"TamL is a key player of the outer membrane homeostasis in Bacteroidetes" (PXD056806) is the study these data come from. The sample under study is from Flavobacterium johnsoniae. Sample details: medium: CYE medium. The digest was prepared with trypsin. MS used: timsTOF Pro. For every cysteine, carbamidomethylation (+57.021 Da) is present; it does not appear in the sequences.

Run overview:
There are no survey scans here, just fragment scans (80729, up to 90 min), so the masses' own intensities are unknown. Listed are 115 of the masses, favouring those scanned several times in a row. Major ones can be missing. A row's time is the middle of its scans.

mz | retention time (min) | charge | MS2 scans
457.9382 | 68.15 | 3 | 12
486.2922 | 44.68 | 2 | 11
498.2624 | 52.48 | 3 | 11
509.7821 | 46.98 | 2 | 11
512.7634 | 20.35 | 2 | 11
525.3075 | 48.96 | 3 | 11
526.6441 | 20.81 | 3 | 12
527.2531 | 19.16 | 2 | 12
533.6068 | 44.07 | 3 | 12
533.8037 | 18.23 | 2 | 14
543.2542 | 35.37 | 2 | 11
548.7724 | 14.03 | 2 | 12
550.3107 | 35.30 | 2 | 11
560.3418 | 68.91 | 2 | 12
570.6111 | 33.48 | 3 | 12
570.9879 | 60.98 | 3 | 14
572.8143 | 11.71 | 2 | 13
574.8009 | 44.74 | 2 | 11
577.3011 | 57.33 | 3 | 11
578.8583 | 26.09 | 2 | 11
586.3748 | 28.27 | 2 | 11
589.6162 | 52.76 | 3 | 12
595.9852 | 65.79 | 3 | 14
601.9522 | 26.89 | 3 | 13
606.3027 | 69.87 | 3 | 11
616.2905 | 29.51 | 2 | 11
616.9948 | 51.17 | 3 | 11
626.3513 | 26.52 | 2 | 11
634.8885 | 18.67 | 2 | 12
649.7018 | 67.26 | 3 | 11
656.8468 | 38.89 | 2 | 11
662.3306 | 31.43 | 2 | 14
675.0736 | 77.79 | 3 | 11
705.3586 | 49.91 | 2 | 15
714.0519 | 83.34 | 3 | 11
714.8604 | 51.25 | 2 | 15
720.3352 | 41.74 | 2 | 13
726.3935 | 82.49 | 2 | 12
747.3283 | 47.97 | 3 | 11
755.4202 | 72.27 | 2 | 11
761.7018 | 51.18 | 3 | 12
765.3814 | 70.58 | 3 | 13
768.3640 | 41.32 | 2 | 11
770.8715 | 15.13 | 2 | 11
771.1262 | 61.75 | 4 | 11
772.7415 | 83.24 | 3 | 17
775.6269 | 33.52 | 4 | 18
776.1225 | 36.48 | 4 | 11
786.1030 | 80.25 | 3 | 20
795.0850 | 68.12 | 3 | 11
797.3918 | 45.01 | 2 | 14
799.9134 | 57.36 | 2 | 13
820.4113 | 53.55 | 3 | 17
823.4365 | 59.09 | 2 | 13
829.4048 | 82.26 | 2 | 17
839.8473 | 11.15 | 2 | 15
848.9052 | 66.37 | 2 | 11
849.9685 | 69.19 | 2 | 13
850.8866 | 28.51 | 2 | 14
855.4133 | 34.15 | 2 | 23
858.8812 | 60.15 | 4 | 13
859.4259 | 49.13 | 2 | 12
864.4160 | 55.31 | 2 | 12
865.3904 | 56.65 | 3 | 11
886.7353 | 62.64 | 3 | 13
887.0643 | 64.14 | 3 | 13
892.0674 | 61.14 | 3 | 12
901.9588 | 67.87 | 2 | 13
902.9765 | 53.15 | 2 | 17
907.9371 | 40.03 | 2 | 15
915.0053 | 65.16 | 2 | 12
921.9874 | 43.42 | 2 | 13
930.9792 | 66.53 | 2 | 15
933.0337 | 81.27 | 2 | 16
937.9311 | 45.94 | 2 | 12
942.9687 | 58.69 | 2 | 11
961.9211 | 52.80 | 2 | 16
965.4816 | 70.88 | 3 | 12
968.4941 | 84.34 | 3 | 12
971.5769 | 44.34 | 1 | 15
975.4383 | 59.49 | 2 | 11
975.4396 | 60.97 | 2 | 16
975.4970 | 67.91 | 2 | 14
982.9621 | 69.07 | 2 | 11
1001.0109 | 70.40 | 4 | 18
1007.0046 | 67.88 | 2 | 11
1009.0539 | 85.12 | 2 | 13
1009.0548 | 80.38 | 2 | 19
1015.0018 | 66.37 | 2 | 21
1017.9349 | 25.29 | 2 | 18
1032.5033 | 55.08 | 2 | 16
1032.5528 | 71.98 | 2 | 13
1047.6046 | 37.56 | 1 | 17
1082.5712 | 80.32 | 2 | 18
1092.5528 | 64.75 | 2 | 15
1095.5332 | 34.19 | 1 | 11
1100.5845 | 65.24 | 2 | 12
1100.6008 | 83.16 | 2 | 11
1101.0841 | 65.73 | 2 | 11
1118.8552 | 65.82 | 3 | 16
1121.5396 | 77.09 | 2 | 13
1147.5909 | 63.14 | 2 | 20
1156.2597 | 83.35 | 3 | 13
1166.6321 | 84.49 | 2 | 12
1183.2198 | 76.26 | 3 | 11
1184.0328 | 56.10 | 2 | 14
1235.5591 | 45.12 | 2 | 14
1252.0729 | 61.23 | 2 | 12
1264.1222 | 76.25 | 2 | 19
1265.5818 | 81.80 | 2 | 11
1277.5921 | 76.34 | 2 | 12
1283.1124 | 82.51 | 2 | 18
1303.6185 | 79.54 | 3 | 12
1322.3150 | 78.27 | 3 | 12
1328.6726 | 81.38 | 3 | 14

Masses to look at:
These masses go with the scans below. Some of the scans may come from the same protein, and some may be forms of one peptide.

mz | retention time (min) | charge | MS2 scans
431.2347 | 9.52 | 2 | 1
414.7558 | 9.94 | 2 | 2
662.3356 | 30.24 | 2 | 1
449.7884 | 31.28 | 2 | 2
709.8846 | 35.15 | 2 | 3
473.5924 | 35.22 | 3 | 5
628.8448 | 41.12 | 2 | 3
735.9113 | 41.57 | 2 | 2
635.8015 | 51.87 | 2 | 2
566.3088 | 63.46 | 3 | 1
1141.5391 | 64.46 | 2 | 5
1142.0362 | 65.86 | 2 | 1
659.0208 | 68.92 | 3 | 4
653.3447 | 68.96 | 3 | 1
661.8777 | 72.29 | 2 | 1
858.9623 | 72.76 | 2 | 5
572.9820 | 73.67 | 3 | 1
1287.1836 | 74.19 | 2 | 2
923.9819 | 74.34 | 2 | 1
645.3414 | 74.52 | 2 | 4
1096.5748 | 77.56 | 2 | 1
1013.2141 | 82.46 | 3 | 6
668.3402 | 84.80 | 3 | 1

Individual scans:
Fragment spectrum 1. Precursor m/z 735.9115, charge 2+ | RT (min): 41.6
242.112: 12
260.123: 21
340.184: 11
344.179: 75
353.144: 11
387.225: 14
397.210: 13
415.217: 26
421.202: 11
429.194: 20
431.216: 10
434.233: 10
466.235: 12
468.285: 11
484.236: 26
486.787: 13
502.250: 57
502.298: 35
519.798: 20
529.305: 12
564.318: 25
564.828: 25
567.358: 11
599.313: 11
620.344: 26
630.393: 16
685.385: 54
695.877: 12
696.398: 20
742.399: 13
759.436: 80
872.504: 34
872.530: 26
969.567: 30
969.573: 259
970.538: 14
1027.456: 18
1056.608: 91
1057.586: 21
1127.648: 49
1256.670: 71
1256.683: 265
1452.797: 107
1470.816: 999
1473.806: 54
Likeliest peptide: TIEASPIEKVEVR
ID confidence: 99%
Alternative assignments: -
From: DNA-directed RNA polymerase subunit beta' (rpoC, A5FIJ4)
Labelled peaks:
- 340.184: int. PIE
- 344.179: b3
- 387.225: a4
- 397.210: b4-H2O
- 415.217: b4
- 484.236: b5-H2O
- 502.250: b5
- 502.298: y4
- 519.798: y9-H2O(2+)
- 564.318: y10(2+)
- 599.313: b6
- 620.344: y11-NH3(2+)
- 630.393: y5
- 685.385: y12(2+)
- 742.399: y6-NH3
- 759.436: y6
- 872.530: y7
- 969.573: y8
- 1056.608: y9
- 1127.648: y10
- 1256.683: y11
- 1470.816: precursor

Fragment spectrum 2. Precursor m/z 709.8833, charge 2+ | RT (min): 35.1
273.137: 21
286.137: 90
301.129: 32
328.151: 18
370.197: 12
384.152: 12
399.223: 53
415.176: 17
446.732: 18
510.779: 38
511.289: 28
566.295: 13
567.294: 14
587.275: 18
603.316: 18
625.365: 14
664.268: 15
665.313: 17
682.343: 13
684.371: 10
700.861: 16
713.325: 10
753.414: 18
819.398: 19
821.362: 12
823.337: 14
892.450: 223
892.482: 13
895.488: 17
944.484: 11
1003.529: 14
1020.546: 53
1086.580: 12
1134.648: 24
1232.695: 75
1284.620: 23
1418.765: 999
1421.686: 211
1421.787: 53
Likeliest peptide: GEVLKPETINYR
ID confidence: 90%
Alternative assignments: -
From: DNA-directed RNA polymerase subunit beta' (rpoC, A5FIJ4)
Labelled peaks:
- 286.137: b3
- 328.151: int. PET
- 399.223: b4
- 446.732: y7(2+)
- 510.779: y8(2+)
- 753.414: b7
- 892.450: y7
- 1003.529: y8-NH3
- 1020.546: y8
- 1232.695: y10
- 1418.765: precursor

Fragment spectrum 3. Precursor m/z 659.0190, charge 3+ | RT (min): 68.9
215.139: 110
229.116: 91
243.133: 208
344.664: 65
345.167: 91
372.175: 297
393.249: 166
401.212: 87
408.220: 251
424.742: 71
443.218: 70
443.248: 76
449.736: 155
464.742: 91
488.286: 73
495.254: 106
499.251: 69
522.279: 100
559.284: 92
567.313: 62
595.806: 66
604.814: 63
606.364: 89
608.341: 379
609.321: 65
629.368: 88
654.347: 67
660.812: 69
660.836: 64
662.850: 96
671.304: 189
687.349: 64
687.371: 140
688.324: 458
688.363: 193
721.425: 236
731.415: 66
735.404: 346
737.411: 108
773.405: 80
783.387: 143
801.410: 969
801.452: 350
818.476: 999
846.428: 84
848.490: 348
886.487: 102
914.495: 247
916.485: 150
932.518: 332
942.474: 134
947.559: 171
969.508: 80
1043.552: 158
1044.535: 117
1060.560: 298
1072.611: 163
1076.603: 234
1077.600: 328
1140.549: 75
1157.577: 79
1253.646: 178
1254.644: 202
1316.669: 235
Likeliest peptide: KSTAGGGEIIENPILSNFK
ID confidence: 99%
Alternative assignments: -
From: DNA-directed RNA polymerase subunit beta' (rpoC, A5FIJ4)
Labelled peaks:
- 215.139: int. EI-CO
- 243.133: int. EI
- 344.664: b8(2+)
- 401.212: b9(2+)
- 408.220: y3
- 495.254: y4
- 522.279: b11(2+)
- 559.284: b7
- 608.341: y5
- 671.304: b8-NH3
- 688.324: b8
- 721.425: y6
- 737.411: y13(2+)
- 783.387: b9-H2O
- 801.410: b9
- 801.452: y7-NH3
- 818.476: y7
- 914.495: b10
- 932.518: y8
- 1043.552: b11
- 1044.535: y9-NH3
- 1140.549: b12-NH3
- 1157.577: b12
- 1254.644: b13

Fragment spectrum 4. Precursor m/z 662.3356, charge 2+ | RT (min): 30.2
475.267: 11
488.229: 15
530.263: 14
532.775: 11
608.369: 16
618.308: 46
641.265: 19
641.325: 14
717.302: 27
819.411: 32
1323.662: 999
Likeliest peptide: ATSDLNDLYRR
ID confidence: 90%
Alternative assignments: -
From: DNA-directed RNA polymerase subunit beta' (rpoC, A5FIJ4)
Labelled peaks:
- 475.267: y7(2+)
- 488.229: b5
- 532.775: y8(2+)
- 618.308: y10-NH3(2+)
- 717.302: b7
- 819.411: y6-NH3
- 1323.662: precursor

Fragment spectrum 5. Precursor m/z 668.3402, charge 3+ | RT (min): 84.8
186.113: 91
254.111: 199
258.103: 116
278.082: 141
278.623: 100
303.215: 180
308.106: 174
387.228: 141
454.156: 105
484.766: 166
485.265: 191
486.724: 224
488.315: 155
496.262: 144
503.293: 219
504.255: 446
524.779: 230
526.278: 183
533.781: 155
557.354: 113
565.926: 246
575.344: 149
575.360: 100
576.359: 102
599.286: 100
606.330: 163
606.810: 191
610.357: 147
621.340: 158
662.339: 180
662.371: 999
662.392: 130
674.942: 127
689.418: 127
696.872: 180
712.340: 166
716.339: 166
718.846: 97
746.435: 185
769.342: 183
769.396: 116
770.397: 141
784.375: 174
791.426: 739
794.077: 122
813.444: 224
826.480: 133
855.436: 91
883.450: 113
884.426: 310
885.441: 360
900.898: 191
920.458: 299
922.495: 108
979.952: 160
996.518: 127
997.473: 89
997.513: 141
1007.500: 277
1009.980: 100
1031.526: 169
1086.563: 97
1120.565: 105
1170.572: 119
Likeliest peptide: TFHVGGVAGGISEESSIVTR
ID confidence: 90%
Alternative assignments: -
From: DNA-directed RNA polymerase subunit beta' (rpoC, A5FIJ4)
Labelled peaks:
- 488.315: y4
- 504.255: y9(2+)
- 575.344: y5
- 599.286: b6
- 606.810: b13(2+)
- 662.339: precursor-H2O(3+)
- 662.392: y6
- 769.396: b8
- 791.426: y7
- 855.436: b18-H2O(2+)
- 883.450: b10
- 920.458: y8
- 996.518: b11
- 997.513: b11 M+1
- 1007.500: y9
- 1120.565: y10

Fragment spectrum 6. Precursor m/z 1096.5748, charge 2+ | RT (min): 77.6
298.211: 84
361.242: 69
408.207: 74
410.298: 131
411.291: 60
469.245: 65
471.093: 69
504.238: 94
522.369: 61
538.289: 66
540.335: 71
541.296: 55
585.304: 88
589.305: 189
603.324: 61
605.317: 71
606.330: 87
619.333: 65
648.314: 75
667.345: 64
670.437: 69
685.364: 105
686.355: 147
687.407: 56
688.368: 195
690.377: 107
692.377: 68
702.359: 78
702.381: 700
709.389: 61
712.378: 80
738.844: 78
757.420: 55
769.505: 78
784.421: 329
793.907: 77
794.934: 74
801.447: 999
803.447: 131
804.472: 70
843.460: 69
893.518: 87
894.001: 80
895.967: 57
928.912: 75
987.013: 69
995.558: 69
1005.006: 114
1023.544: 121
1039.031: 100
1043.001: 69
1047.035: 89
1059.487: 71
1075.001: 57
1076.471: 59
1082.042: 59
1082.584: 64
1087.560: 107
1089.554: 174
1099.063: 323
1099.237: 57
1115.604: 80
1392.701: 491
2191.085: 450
Likeliest peptide: VLFNEVVPEAAGYIN[Deamidated]DVLTK
ID confidence: 50%
Alternative assignments: -
From: DNA-directed RNA polymerase subunit beta' (rpoC, A5FIJ4), if the peptide is right
Labelled peaks:
- 361.242: y3
- 585.304: b5-H2O
- 603.324: b5
- 685.364: b6-NH3
- 690.377: y6
- 702.381: b6
- 784.421: b7-NH3
- 801.447: b7
- 803.447: y7
- 1023.544: y9
- 1047.035: y19(2+)
- 1087.560: precursor-H2O(2+)

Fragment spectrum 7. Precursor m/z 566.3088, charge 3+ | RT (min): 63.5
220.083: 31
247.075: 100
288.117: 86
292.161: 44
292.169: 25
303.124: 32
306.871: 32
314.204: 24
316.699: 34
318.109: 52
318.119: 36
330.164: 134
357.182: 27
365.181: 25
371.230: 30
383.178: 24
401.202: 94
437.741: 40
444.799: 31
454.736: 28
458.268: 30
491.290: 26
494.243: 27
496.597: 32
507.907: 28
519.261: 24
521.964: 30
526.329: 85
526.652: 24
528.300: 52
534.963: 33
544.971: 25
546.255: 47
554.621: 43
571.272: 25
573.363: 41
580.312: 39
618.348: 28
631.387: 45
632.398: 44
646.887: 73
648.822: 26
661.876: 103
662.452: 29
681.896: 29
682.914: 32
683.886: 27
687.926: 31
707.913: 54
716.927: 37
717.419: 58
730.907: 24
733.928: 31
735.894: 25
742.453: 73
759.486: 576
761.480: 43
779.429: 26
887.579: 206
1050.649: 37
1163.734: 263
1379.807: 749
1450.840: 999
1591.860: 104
Likeliest peptide: DMASELYKPFVIRK
ID confidence: 99%
Alternative assignments: -
From: DNA-directed RNA polymerase subunit beta' (rpoC, A5FIJ4)
Labelled peaks:
- 247.075: b2
- 288.117: int. ASE
- 318.109: b3
- 330.164: int. SEL
- 401.202: int. ASEL
- 646.887: y10(2+)
- 681.896: y11-NH3(2+)
- 716.927: y12-H2O(2+)
- 717.419: y12-NH3(2+)
- 742.453: y6-NH3
- 759.486: y6
- 887.579: y7
- 1050.649: y8
- 1163.734: y9
- 1379.807: y11
- 1450.840: y12

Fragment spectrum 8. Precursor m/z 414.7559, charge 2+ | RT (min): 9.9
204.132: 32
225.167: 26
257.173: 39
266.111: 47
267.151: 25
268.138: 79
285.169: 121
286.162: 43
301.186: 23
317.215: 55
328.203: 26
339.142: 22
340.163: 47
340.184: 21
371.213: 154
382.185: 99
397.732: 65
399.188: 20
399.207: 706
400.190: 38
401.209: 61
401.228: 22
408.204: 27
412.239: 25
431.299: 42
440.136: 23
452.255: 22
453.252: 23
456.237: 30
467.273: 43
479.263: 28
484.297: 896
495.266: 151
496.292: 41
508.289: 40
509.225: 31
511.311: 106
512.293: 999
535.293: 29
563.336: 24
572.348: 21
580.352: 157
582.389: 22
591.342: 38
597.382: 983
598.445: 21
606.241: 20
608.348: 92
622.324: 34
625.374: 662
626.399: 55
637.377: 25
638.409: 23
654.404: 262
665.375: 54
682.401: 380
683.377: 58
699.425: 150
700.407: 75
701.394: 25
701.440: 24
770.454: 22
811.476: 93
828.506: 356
Likeliest peptide: RQNLLGK
ID confidence: 95%
Alternative assignments: -
From: DNA-directed RNA polymerase subunit beta' (rpoC, A5FIJ4)
Labelled peaks:
- 204.132: y2
- 257.173: a2
- 267.151: b2-H2O
- 268.138: b2-NH3
- 285.169: b2
- 317.215: y3
- 371.213: a3
- 382.185: b3-NH3
- 399.207: b3
- 484.297: a4
- 495.266: b4-NH3
- 512.293: b4
- 597.382: a5
- 608.348: b5-NH3
- 625.374: b5
- 654.404: a6
- 665.375: b6-NH3
- 682.401: b6
- 828.506: precursor

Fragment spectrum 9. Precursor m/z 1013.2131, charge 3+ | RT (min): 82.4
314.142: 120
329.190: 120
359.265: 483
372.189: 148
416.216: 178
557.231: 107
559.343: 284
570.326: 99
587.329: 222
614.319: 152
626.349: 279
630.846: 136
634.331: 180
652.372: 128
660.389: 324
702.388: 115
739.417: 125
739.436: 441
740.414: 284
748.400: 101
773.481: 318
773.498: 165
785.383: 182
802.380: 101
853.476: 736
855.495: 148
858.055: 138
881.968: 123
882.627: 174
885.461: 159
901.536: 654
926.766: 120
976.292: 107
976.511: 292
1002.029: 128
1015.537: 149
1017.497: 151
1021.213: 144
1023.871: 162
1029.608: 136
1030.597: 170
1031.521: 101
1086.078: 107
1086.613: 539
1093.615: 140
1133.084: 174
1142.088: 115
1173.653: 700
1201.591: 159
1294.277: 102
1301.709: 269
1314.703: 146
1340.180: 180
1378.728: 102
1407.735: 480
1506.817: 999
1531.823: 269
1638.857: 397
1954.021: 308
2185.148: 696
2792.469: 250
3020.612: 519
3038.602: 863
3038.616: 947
Likeliest peptide: VALQDVINPLTNEVMVQSGQQITEAIVK
ID confidence: 99%
Alternative assignments: -
From: DNA-directed RNA polymerase subunit beta' (rpoC, A5FIJ4)
Labelled peaks:
- 359.265: y3
- 372.189: int. VQSG
- 559.343: y5
- 587.329: y11(2+)
- 626.349: b6
- 660.389: y6
- 739.436: b7
- 773.481: y7
- 853.476: b8
- 901.536: y8
- 1029.608: y9
- 1086.613: y10
- 1173.653: y11
- 1301.709: y12
- 1407.735: b13
- 1506.817: b14
- 1531.823: y14
- 2185.148: y20
- 2792.469: b26

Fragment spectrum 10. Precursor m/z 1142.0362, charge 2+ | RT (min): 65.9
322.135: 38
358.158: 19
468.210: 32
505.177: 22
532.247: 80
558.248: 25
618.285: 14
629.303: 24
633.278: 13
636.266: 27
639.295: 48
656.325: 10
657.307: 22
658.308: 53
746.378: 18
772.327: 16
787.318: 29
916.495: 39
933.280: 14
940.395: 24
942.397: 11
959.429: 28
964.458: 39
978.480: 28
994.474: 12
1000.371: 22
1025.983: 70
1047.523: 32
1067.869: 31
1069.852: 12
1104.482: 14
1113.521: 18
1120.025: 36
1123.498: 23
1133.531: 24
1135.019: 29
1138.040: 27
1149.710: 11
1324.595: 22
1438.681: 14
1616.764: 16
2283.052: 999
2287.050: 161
Likeliest peptide: EQ[Deamidated]VEGISTNYNMGLITNNER
ID confidence: 80%
Alternative assignments: -
From: DNA-directed RNA polymerase subunit beta' (rpoC, A5FIJ4), if the peptide is right
Labelled peaks:
- 358.158: b3
- 532.247: y4
- 639.295: b6-H2O
- 657.307: b6
- 746.378: y6
- 942.397: b9-NH3
- 959.429: b9
- 1047.523: y9
- 1104.482: b10-H2O
- 1438.681: y12
- 2283.052: precursor

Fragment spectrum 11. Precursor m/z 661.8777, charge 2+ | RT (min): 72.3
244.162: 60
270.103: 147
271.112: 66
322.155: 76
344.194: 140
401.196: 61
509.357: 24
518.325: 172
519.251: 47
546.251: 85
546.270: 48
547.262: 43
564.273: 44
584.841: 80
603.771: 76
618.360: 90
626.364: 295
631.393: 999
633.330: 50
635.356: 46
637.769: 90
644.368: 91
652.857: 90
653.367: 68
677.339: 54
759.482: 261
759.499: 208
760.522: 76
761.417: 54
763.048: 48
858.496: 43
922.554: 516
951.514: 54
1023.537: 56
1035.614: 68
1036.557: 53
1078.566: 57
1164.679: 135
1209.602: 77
Likeliest peptide: ASELYKPFVIR
ID confidence: 99%
Alternative assignments: -
From: DNA-directed RNA polymerase subunit beta' (rpoC, A5FIJ4)
Labelled peaks:
- 401.196: b4
- 518.325: y8(2+)
- 546.251: b5-H2O
- 564.273: b5
- 626.364: y10(2+)
- 631.393: y5
- 653.367: precursor-NH3(2+)
- 759.482: y6
- 922.554: y7
- 1035.614: y8
- 1164.679: y9

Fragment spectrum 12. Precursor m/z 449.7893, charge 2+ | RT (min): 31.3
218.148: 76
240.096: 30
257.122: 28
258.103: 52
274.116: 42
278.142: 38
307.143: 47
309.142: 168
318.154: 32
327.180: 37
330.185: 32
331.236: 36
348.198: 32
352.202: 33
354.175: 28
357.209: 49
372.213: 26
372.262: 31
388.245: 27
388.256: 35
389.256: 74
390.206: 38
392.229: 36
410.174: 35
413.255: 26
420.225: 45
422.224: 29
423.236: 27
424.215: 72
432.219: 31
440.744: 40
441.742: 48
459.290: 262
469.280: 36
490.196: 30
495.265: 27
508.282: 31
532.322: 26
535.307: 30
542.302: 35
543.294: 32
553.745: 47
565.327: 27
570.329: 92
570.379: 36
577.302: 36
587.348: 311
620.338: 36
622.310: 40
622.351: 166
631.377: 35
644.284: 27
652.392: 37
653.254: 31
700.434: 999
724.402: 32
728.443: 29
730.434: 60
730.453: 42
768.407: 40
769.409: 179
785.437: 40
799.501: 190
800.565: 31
Likeliest peptide: VVIQAGIAK
ID confidence: 99%
Alternative assignments: -
From: DNA-directed RNA polymerase subunit beta' (rpoC, A5FIJ4)
Labelled peaks:
- 218.148: y2
- 257.122: int. QAG
- 331.236: y3
- 388.256: y4
- 459.290: y5
- 570.329: y6-NH3
- 587.348: y6
- 700.434: y7
- 799.501: y8

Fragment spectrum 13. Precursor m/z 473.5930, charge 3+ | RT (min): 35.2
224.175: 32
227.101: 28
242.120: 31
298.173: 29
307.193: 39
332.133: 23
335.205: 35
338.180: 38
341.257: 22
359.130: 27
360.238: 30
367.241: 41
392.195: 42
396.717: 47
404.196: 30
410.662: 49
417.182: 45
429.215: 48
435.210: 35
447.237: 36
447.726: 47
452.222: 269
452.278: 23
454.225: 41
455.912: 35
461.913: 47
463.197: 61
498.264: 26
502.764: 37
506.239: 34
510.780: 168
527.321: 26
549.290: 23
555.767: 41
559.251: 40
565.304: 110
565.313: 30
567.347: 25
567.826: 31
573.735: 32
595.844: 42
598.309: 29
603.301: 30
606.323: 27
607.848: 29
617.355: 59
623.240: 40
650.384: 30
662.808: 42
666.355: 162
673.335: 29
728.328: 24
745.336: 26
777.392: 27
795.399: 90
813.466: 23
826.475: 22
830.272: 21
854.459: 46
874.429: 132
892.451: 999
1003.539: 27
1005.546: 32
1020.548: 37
Same neutral mass as scan 2, at another charge and at about the same time. Shared peaks include scan 2's y7, y8 and y8(2+).
Likeliest peptide: GEVLKPETINYR
ID confidence: 99%
Alternative assignments: -
From: DNA-directed RNA polymerase subunit beta' (rpoC, A5FIJ4)
Labelled peaks:
- 227.101: int. PE
- 338.180: y2
- 341.257: int. VLK
- 452.222: y3
- 510.780: y8(2+)
- 527.321: b5
- 565.313: y4
- 607.848: y10-H2O(2+)
- 666.355: y5
- 777.392: y6-H2O
- 795.399: y6
- 854.459: b8
- 874.429: y7-H2O
- 892.451: y7
- 1003.539: y8-NH3
- 1020.548: y8

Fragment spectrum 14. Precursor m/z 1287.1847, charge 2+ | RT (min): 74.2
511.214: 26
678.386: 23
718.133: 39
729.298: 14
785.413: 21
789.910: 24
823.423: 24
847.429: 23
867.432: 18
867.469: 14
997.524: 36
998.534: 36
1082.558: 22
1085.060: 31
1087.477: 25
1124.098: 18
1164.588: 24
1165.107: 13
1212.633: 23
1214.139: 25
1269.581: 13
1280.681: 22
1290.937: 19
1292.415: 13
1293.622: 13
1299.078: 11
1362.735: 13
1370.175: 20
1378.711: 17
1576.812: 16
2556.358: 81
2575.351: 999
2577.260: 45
Likeliest peptide: LVDEGTGIVLNTHNIPYGSSIFVK
ID confidence: 60%
Alternative assignments: -
From: DNA-directed RNA polymerase subunit beta' (rpoC, A5FIJ4), if the peptide is right
Labelled peaks:
- 997.524: y9
- 998.534: y9 M+1
- 1082.558: b21-NH3(2+)
- 1164.588: b22(2+)
- 1212.633: b12
- 1214.139: b23(2+)
- 1576.812: b15

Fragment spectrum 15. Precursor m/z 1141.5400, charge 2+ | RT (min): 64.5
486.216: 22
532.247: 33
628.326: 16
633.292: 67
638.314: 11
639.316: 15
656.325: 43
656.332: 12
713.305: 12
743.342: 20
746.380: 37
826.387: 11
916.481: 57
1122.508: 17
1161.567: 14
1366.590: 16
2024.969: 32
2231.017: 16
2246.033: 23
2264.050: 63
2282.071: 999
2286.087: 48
Likeliest peptide: EQVEGISTNYNMGLITNNER
ID confidence: 90%
Alternative assignments: -
From: DNA-directed RNA polymerase subunit beta' (rpoC, A5FIJ4)
Labelled peaks:
- 486.216: b4
- 532.247: y4
- 628.326: a6
- 633.292: y5
- 638.314: b6-H2O
- 656.325: b6
- 746.380: y6
- 826.387: b8-H2O
- 916.481: y8
- 1161.567: y10
- 1366.590: b12
- 2024.969: y18
- 2282.071: precursor

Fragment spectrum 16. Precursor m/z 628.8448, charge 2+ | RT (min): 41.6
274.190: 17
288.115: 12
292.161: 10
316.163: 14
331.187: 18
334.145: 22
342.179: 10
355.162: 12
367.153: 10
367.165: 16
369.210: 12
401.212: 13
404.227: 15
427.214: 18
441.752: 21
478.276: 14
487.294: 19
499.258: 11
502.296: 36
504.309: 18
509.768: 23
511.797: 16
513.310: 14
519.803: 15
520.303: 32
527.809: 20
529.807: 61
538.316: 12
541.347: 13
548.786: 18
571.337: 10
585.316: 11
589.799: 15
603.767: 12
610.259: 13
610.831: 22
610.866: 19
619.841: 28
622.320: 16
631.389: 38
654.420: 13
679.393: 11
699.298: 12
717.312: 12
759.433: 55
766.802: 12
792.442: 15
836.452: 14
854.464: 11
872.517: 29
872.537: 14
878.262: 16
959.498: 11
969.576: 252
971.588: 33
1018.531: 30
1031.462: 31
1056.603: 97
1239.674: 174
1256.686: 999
Compared with scan 1, the neutral mass is about 214.13 Da lighter. Shared peaks include scan 1's y4, y6, y7, y8 and y9. Shifted by that mass: that scan's b5 to 288.115 (b3 here).
Likeliest peptide: EASPIEKVEVR
ID confidence: 99%
Alternative assignments: -
From: DNA-directed RNA polymerase subunit beta' (rpoC, A5FIJ4)
Labelled peaks:
- 274.190: y2
- 288.115: b3
- 367.165: b4-H2O
- 369.210: int. ASPI
- 427.214: int. SPIE
- 502.296: y4
- 519.803: y9-H2O(2+)
- 520.303: y9-NH3(2+)
- 619.841: precursor-H2O(2+)
- 759.433: y6
- 836.452: b8-H2O
- 854.464: b8
- 872.517: y7
- 969.576: y8
- 1056.603: y9
- 1256.686: precursor

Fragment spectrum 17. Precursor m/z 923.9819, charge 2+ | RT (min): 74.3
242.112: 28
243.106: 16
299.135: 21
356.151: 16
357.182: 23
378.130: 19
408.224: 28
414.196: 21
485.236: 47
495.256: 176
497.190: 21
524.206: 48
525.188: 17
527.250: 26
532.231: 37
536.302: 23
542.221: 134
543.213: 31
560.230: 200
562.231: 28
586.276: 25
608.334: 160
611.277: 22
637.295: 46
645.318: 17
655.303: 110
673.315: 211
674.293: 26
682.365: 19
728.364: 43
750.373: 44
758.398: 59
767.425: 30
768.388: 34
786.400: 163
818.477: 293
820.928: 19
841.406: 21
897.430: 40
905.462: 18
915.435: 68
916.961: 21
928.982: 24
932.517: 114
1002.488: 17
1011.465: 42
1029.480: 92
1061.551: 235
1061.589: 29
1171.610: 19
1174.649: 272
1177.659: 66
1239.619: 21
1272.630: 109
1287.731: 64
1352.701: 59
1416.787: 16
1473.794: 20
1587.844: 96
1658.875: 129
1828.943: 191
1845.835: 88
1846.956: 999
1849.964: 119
Relative to scan 3, this peptide measures about 128.09 Da lighter. The peaks in common include that scan's y3, y4, y5, y7 and y8. Shifted by that mass: that scan's b8 to 560.230 (b7 here), b9 to 673.315 (b8 here), b10 to 786.400 (b9 here), b12 to 1029.480 (b11 here).
Likeliest peptide: STAGGGEIIENPILSNFK
ID confidence: 99%
Alternative assignments: -
From: DNA-directed RNA polymerase subunit beta' (rpoC, A5FIJ4)
Labelled peaks:
- 242.112: b3-H2O
- 243.106: int. AGGG
- 299.135: b4-H2O
- 408.224: y3
- 495.256: y4
- 542.221: b7-H2O
- 560.230: b7
- 608.334: y5
- 645.318: a8
- 655.303: b8-H2O
- 673.315: b8
- 768.388: b9-H2O
- 786.400: b9
- 818.477: y7
- 820.928: y16-H2O(2+)
- 897.430: b10-H2O
- 915.435: b10
- 932.517: y8
- 1011.465: b11-H2O
- 1029.480: b11
- 1061.551: y9
- 1174.649: y10
- 1239.619: b13
- 1287.731: y11
- 1352.701: b14
- 1416.787: y12
- 1473.794: y13
- 1587.844: y15
- 1658.875: y16
- 1846.956: precursor

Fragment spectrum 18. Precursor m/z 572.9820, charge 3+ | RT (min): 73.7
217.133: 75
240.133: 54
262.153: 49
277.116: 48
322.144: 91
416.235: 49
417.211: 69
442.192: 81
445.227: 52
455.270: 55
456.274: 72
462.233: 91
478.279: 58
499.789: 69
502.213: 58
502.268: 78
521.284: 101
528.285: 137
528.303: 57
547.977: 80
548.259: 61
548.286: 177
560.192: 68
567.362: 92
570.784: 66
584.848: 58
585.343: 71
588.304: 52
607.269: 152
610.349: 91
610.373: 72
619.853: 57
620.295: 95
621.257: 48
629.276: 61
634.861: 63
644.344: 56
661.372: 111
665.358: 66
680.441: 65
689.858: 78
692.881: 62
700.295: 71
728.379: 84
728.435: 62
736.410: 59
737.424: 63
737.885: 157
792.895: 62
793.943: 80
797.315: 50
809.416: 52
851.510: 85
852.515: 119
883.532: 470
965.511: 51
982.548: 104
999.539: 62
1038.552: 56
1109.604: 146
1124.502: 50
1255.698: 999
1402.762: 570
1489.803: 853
Likeliest peptide: GGLSFSLGDIRIPEQK
ID confidence: 90%
Alternative assignments: -
From: DNA-directed RNA polymerase subunit beta' (rpoC, A5FIJ4)
Labelled peaks:
- 462.233: b5
- 499.789: y8(2+)
- 528.303: y9(2+)
- 584.848: y10(2+)
- 644.344: b7-H2O
- 692.881: y12-H2O(2+)
- 736.410: y13-H2O(2+)
- 883.532: y7
- 1038.552: y9-NH3
- 1255.698: y11
- 1402.762: y12
- 1489.803: y13

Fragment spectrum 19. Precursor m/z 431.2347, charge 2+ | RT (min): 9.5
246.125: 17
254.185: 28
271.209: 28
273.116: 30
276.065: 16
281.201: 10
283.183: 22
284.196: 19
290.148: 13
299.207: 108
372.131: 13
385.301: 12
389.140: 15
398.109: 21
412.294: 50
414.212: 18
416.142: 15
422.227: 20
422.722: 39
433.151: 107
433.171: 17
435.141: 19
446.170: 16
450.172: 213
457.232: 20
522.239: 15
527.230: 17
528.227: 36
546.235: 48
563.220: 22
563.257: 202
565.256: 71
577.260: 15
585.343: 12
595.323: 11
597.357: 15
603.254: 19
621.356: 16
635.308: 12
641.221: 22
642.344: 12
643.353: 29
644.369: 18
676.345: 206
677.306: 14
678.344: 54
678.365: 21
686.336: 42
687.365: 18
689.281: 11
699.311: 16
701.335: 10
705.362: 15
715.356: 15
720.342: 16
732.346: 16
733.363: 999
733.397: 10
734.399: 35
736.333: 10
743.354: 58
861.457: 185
Likeliest peptide: KGIICDR
ID confidence: 99%
Alternative assignments: -
From: DNA-directed RNA polymerase subunit beta' (rpoC, A5FIJ4)
Labelled peaks:
- 271.209: a3
- 273.116: y2-NH3
- 276.065: int. CD
- 281.201: b3-H2O
- 284.196: int. GII
- 290.148: y2
- 299.207: b3
- 412.294: b4
- 422.227: precursor-H2O(2+)
- 422.722: precursor-NH3(2+)
- 433.151: y3-NH3
- 450.172: y3
- 546.235: y4-NH3
- 563.257: y4
- 676.345: y5
- 715.356: y6-H2O
- 733.363: y6
- 861.457: precursor

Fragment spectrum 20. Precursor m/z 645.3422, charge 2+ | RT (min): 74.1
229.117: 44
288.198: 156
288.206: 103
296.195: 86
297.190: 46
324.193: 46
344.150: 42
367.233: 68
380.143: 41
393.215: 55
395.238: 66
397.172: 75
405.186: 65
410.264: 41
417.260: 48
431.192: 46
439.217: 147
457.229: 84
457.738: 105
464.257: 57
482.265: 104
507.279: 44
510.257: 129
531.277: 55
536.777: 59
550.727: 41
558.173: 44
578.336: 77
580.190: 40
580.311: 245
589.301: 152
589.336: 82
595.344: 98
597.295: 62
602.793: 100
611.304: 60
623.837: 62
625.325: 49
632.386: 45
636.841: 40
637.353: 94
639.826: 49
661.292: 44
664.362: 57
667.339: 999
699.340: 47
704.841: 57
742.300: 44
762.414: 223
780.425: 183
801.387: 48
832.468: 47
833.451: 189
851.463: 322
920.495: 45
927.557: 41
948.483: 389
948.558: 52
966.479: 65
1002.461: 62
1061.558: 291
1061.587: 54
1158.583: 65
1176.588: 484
Likeliest peptide: IDLD[Dehydrated]ALSYELR
ID confidence: 85%
Alternative assignments: -
From: DNA-directed RNA polymerase subunit beta' (rpoC, A5FIJ4)
Labelled peaks:
- 229.117: b2
- 288.206: y2
- 324.193: b3-H2O
- 380.143: int. SYE
- 397.172: int. DLD[Dehydrated]A
- 439.217: b4
- 510.257: b5
- 531.277: y9(2+)
- 580.311: y4
- 667.339: y5
- 762.414: y6-H2O
- 780.425: y6
- 833.451: y7-H2O
- 851.463: y7
- 948.483: y8
- 1002.461: b9
- 1061.558: y9
- 1158.583: y10-H2O
- 1176.588: y10

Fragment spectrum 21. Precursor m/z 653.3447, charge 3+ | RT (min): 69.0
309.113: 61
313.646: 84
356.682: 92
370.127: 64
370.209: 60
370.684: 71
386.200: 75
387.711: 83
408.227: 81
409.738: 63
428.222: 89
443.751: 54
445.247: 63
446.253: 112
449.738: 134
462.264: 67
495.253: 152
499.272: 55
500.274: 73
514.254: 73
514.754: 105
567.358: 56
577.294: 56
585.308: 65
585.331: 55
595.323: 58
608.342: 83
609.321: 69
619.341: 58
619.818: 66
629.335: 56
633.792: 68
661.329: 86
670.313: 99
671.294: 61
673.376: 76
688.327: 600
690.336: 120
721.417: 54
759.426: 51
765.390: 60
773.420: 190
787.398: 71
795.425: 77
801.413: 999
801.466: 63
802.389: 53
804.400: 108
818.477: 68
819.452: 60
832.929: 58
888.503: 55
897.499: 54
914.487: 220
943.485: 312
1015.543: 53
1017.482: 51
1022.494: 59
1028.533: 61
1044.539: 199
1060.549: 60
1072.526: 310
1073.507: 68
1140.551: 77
Against scan 3, this peptide measures about 17.02 Da lighter. Shared peaks include that scan's b8, b9, b10, y3, y4, y5, y6 and y7. Shifted by that mass: that scan's b12 to 1140.551.
Likeliest peptide: KSTAGGGEIIEN[Ammonia-loss]PILSNFK
ID confidence: 75%
Alternative assignments: -
From: DNA-directed RNA polymerase subunit beta' (rpoC, A5FIJ4), if the peptide is right
Labelled peaks:
- 370.209: b4-H2O
- 408.227: y3
- 409.738: y7(2+)
- 428.222: b5-NH3
- 445.247: b5
- 449.738: y8-NH3(2+)
- 495.253: y4
- 514.254: y9-NH3(2+)
- 608.342: y5
- 670.313: b8-H2O
- 671.294: b8-NH3
- 688.327: b8
- 721.417: y6
- 773.420: a9
- 801.413: b9
- 801.466: y7-NH3
- 818.477: y7
- 832.929: b17(2+)
- 897.499: y8-H2O
- 914.487: b10
- 1044.539: y9
- 1140.551: b12

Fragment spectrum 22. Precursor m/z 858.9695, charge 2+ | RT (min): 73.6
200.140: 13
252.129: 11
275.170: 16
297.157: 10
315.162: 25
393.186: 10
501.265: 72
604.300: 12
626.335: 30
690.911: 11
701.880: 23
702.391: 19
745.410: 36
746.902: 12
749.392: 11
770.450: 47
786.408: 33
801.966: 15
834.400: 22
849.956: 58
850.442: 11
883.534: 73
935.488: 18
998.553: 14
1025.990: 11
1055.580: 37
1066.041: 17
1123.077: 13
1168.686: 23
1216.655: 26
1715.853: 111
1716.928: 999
Likeliest peptide: GGLSFSLGDIRIPEQK
ID confidence: 99%
Alternative assignments: -
From: DNA-directed RNA polymerase subunit beta' (rpoC, A5FIJ4)
Labelled peaks:
- 200.140: a3
- 275.170: y2
- 297.157: b4-H2O
- 315.162: b4
- 501.265: y4
- 701.880: y12(2+)
- 745.410: y13(2+)
- 770.450: y6
- 834.400: b9
- 849.956: precursor-H2O(2+)
- 850.442: precursor-NH3(2+)
- 883.534: y7
- 998.553: y8
- 1055.580: y9
- 1168.686: y10
- 1216.655: b12
- 1716.928: precursor

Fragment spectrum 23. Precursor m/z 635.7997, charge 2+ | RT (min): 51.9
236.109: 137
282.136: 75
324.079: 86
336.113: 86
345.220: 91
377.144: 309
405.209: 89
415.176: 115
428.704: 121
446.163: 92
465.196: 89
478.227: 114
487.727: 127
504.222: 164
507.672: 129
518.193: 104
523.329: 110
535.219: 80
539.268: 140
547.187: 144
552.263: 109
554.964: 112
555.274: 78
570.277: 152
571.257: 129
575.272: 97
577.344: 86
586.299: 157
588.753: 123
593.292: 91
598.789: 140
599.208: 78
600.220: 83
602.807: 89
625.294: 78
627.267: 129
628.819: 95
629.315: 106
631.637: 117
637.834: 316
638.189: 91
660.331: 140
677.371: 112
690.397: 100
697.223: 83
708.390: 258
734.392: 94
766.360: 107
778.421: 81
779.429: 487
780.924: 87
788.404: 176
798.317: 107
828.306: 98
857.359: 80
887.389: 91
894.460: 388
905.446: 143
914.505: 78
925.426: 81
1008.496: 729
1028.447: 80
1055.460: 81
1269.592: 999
Likeliest peptide: DFNDAGELVYK
ID confidence: 90%
Alternative assignments: -
From: DNA-directed RNA polymerase subunit beta' (rpoC, A5FIJ4)
Labelled peaks:
- 377.144: b3
- 708.390: y6
- 779.429: y7
- 894.460: y8
- 1008.496: y9

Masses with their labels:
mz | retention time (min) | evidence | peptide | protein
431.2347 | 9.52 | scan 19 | KGIICDR | rpoC
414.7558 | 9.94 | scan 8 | RQNLLGK | rpoC
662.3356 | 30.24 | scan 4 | ATSDLNDLYRR | rpoC
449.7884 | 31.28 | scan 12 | VVIQAGIAK | rpoC
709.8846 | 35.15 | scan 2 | GEVLKPETINYR | rpoC
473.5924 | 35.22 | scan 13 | GEVLKPETINYR | rpoC
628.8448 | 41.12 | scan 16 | EASPIEKVEVR | rpoC
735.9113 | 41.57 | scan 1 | TIEASPIEKVEVR | rpoC
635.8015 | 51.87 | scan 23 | DFNDAGELVYK | rpoC
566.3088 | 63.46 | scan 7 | DMASELYKPFVIRK | rpoC
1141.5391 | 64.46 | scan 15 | EQVEGISTNYNMGLITNNER | rpoC
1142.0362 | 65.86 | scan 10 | EQ[Deamidated]VEGISTNYNMGLITNNER (uncertain) | rpoC, if the peptide is right
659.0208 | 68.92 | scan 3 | KSTAGGGEIIENPILSNFK | rpoC
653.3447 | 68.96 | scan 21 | KSTAGGGEIIEN[Ammonia-loss]PILSNFK (uncertain) | rpoC, if the peptide is right
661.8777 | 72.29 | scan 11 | ASELYKPFVIR | rpoC
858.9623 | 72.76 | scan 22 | GGLSFSLGDIRIPEQK | rpoC
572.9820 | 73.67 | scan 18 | GGLSFSLGDIRIPEQK | rpoC
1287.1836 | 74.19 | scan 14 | LVDEGTGIVLNTHNIPYGSSIFVK (uncertain) | rpoC, if the peptide is right
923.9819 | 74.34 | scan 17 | STAGGGEIIENPILSNFK | rpoC
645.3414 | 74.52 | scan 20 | IDLD[Dehydrated]ALSYELR | rpoC
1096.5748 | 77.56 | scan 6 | VLFNEVVPEAAGYIN[Deamidated]DVLTK (only a guess) | rpoC, if the peptide is right
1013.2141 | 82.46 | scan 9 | VALQDVINPLTNEVMVQSGQQITEAIVK | rpoC
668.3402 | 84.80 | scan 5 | TFHVGGVAGGISEESSIVTR | rpoC

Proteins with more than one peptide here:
- Scans 1, 2, 3, 4, 5, 7, 8, 9, 11, 12, 13, 15, 16, 17, 18, 19, 20, 22 and 23: 17 peptides of DNA-directed RNA polymerase subunit beta' (rpoC, A5FIJ4). These scans cover residues 36-47, 81-87, 145-153, 209-219, 282-292, 360-366, 392-405, 580-590, 655-670, 679-698, 761-779, 858-898 and 949-968 of its 1436 residues. Scans 6, 10, 14 and 21 may belong here too.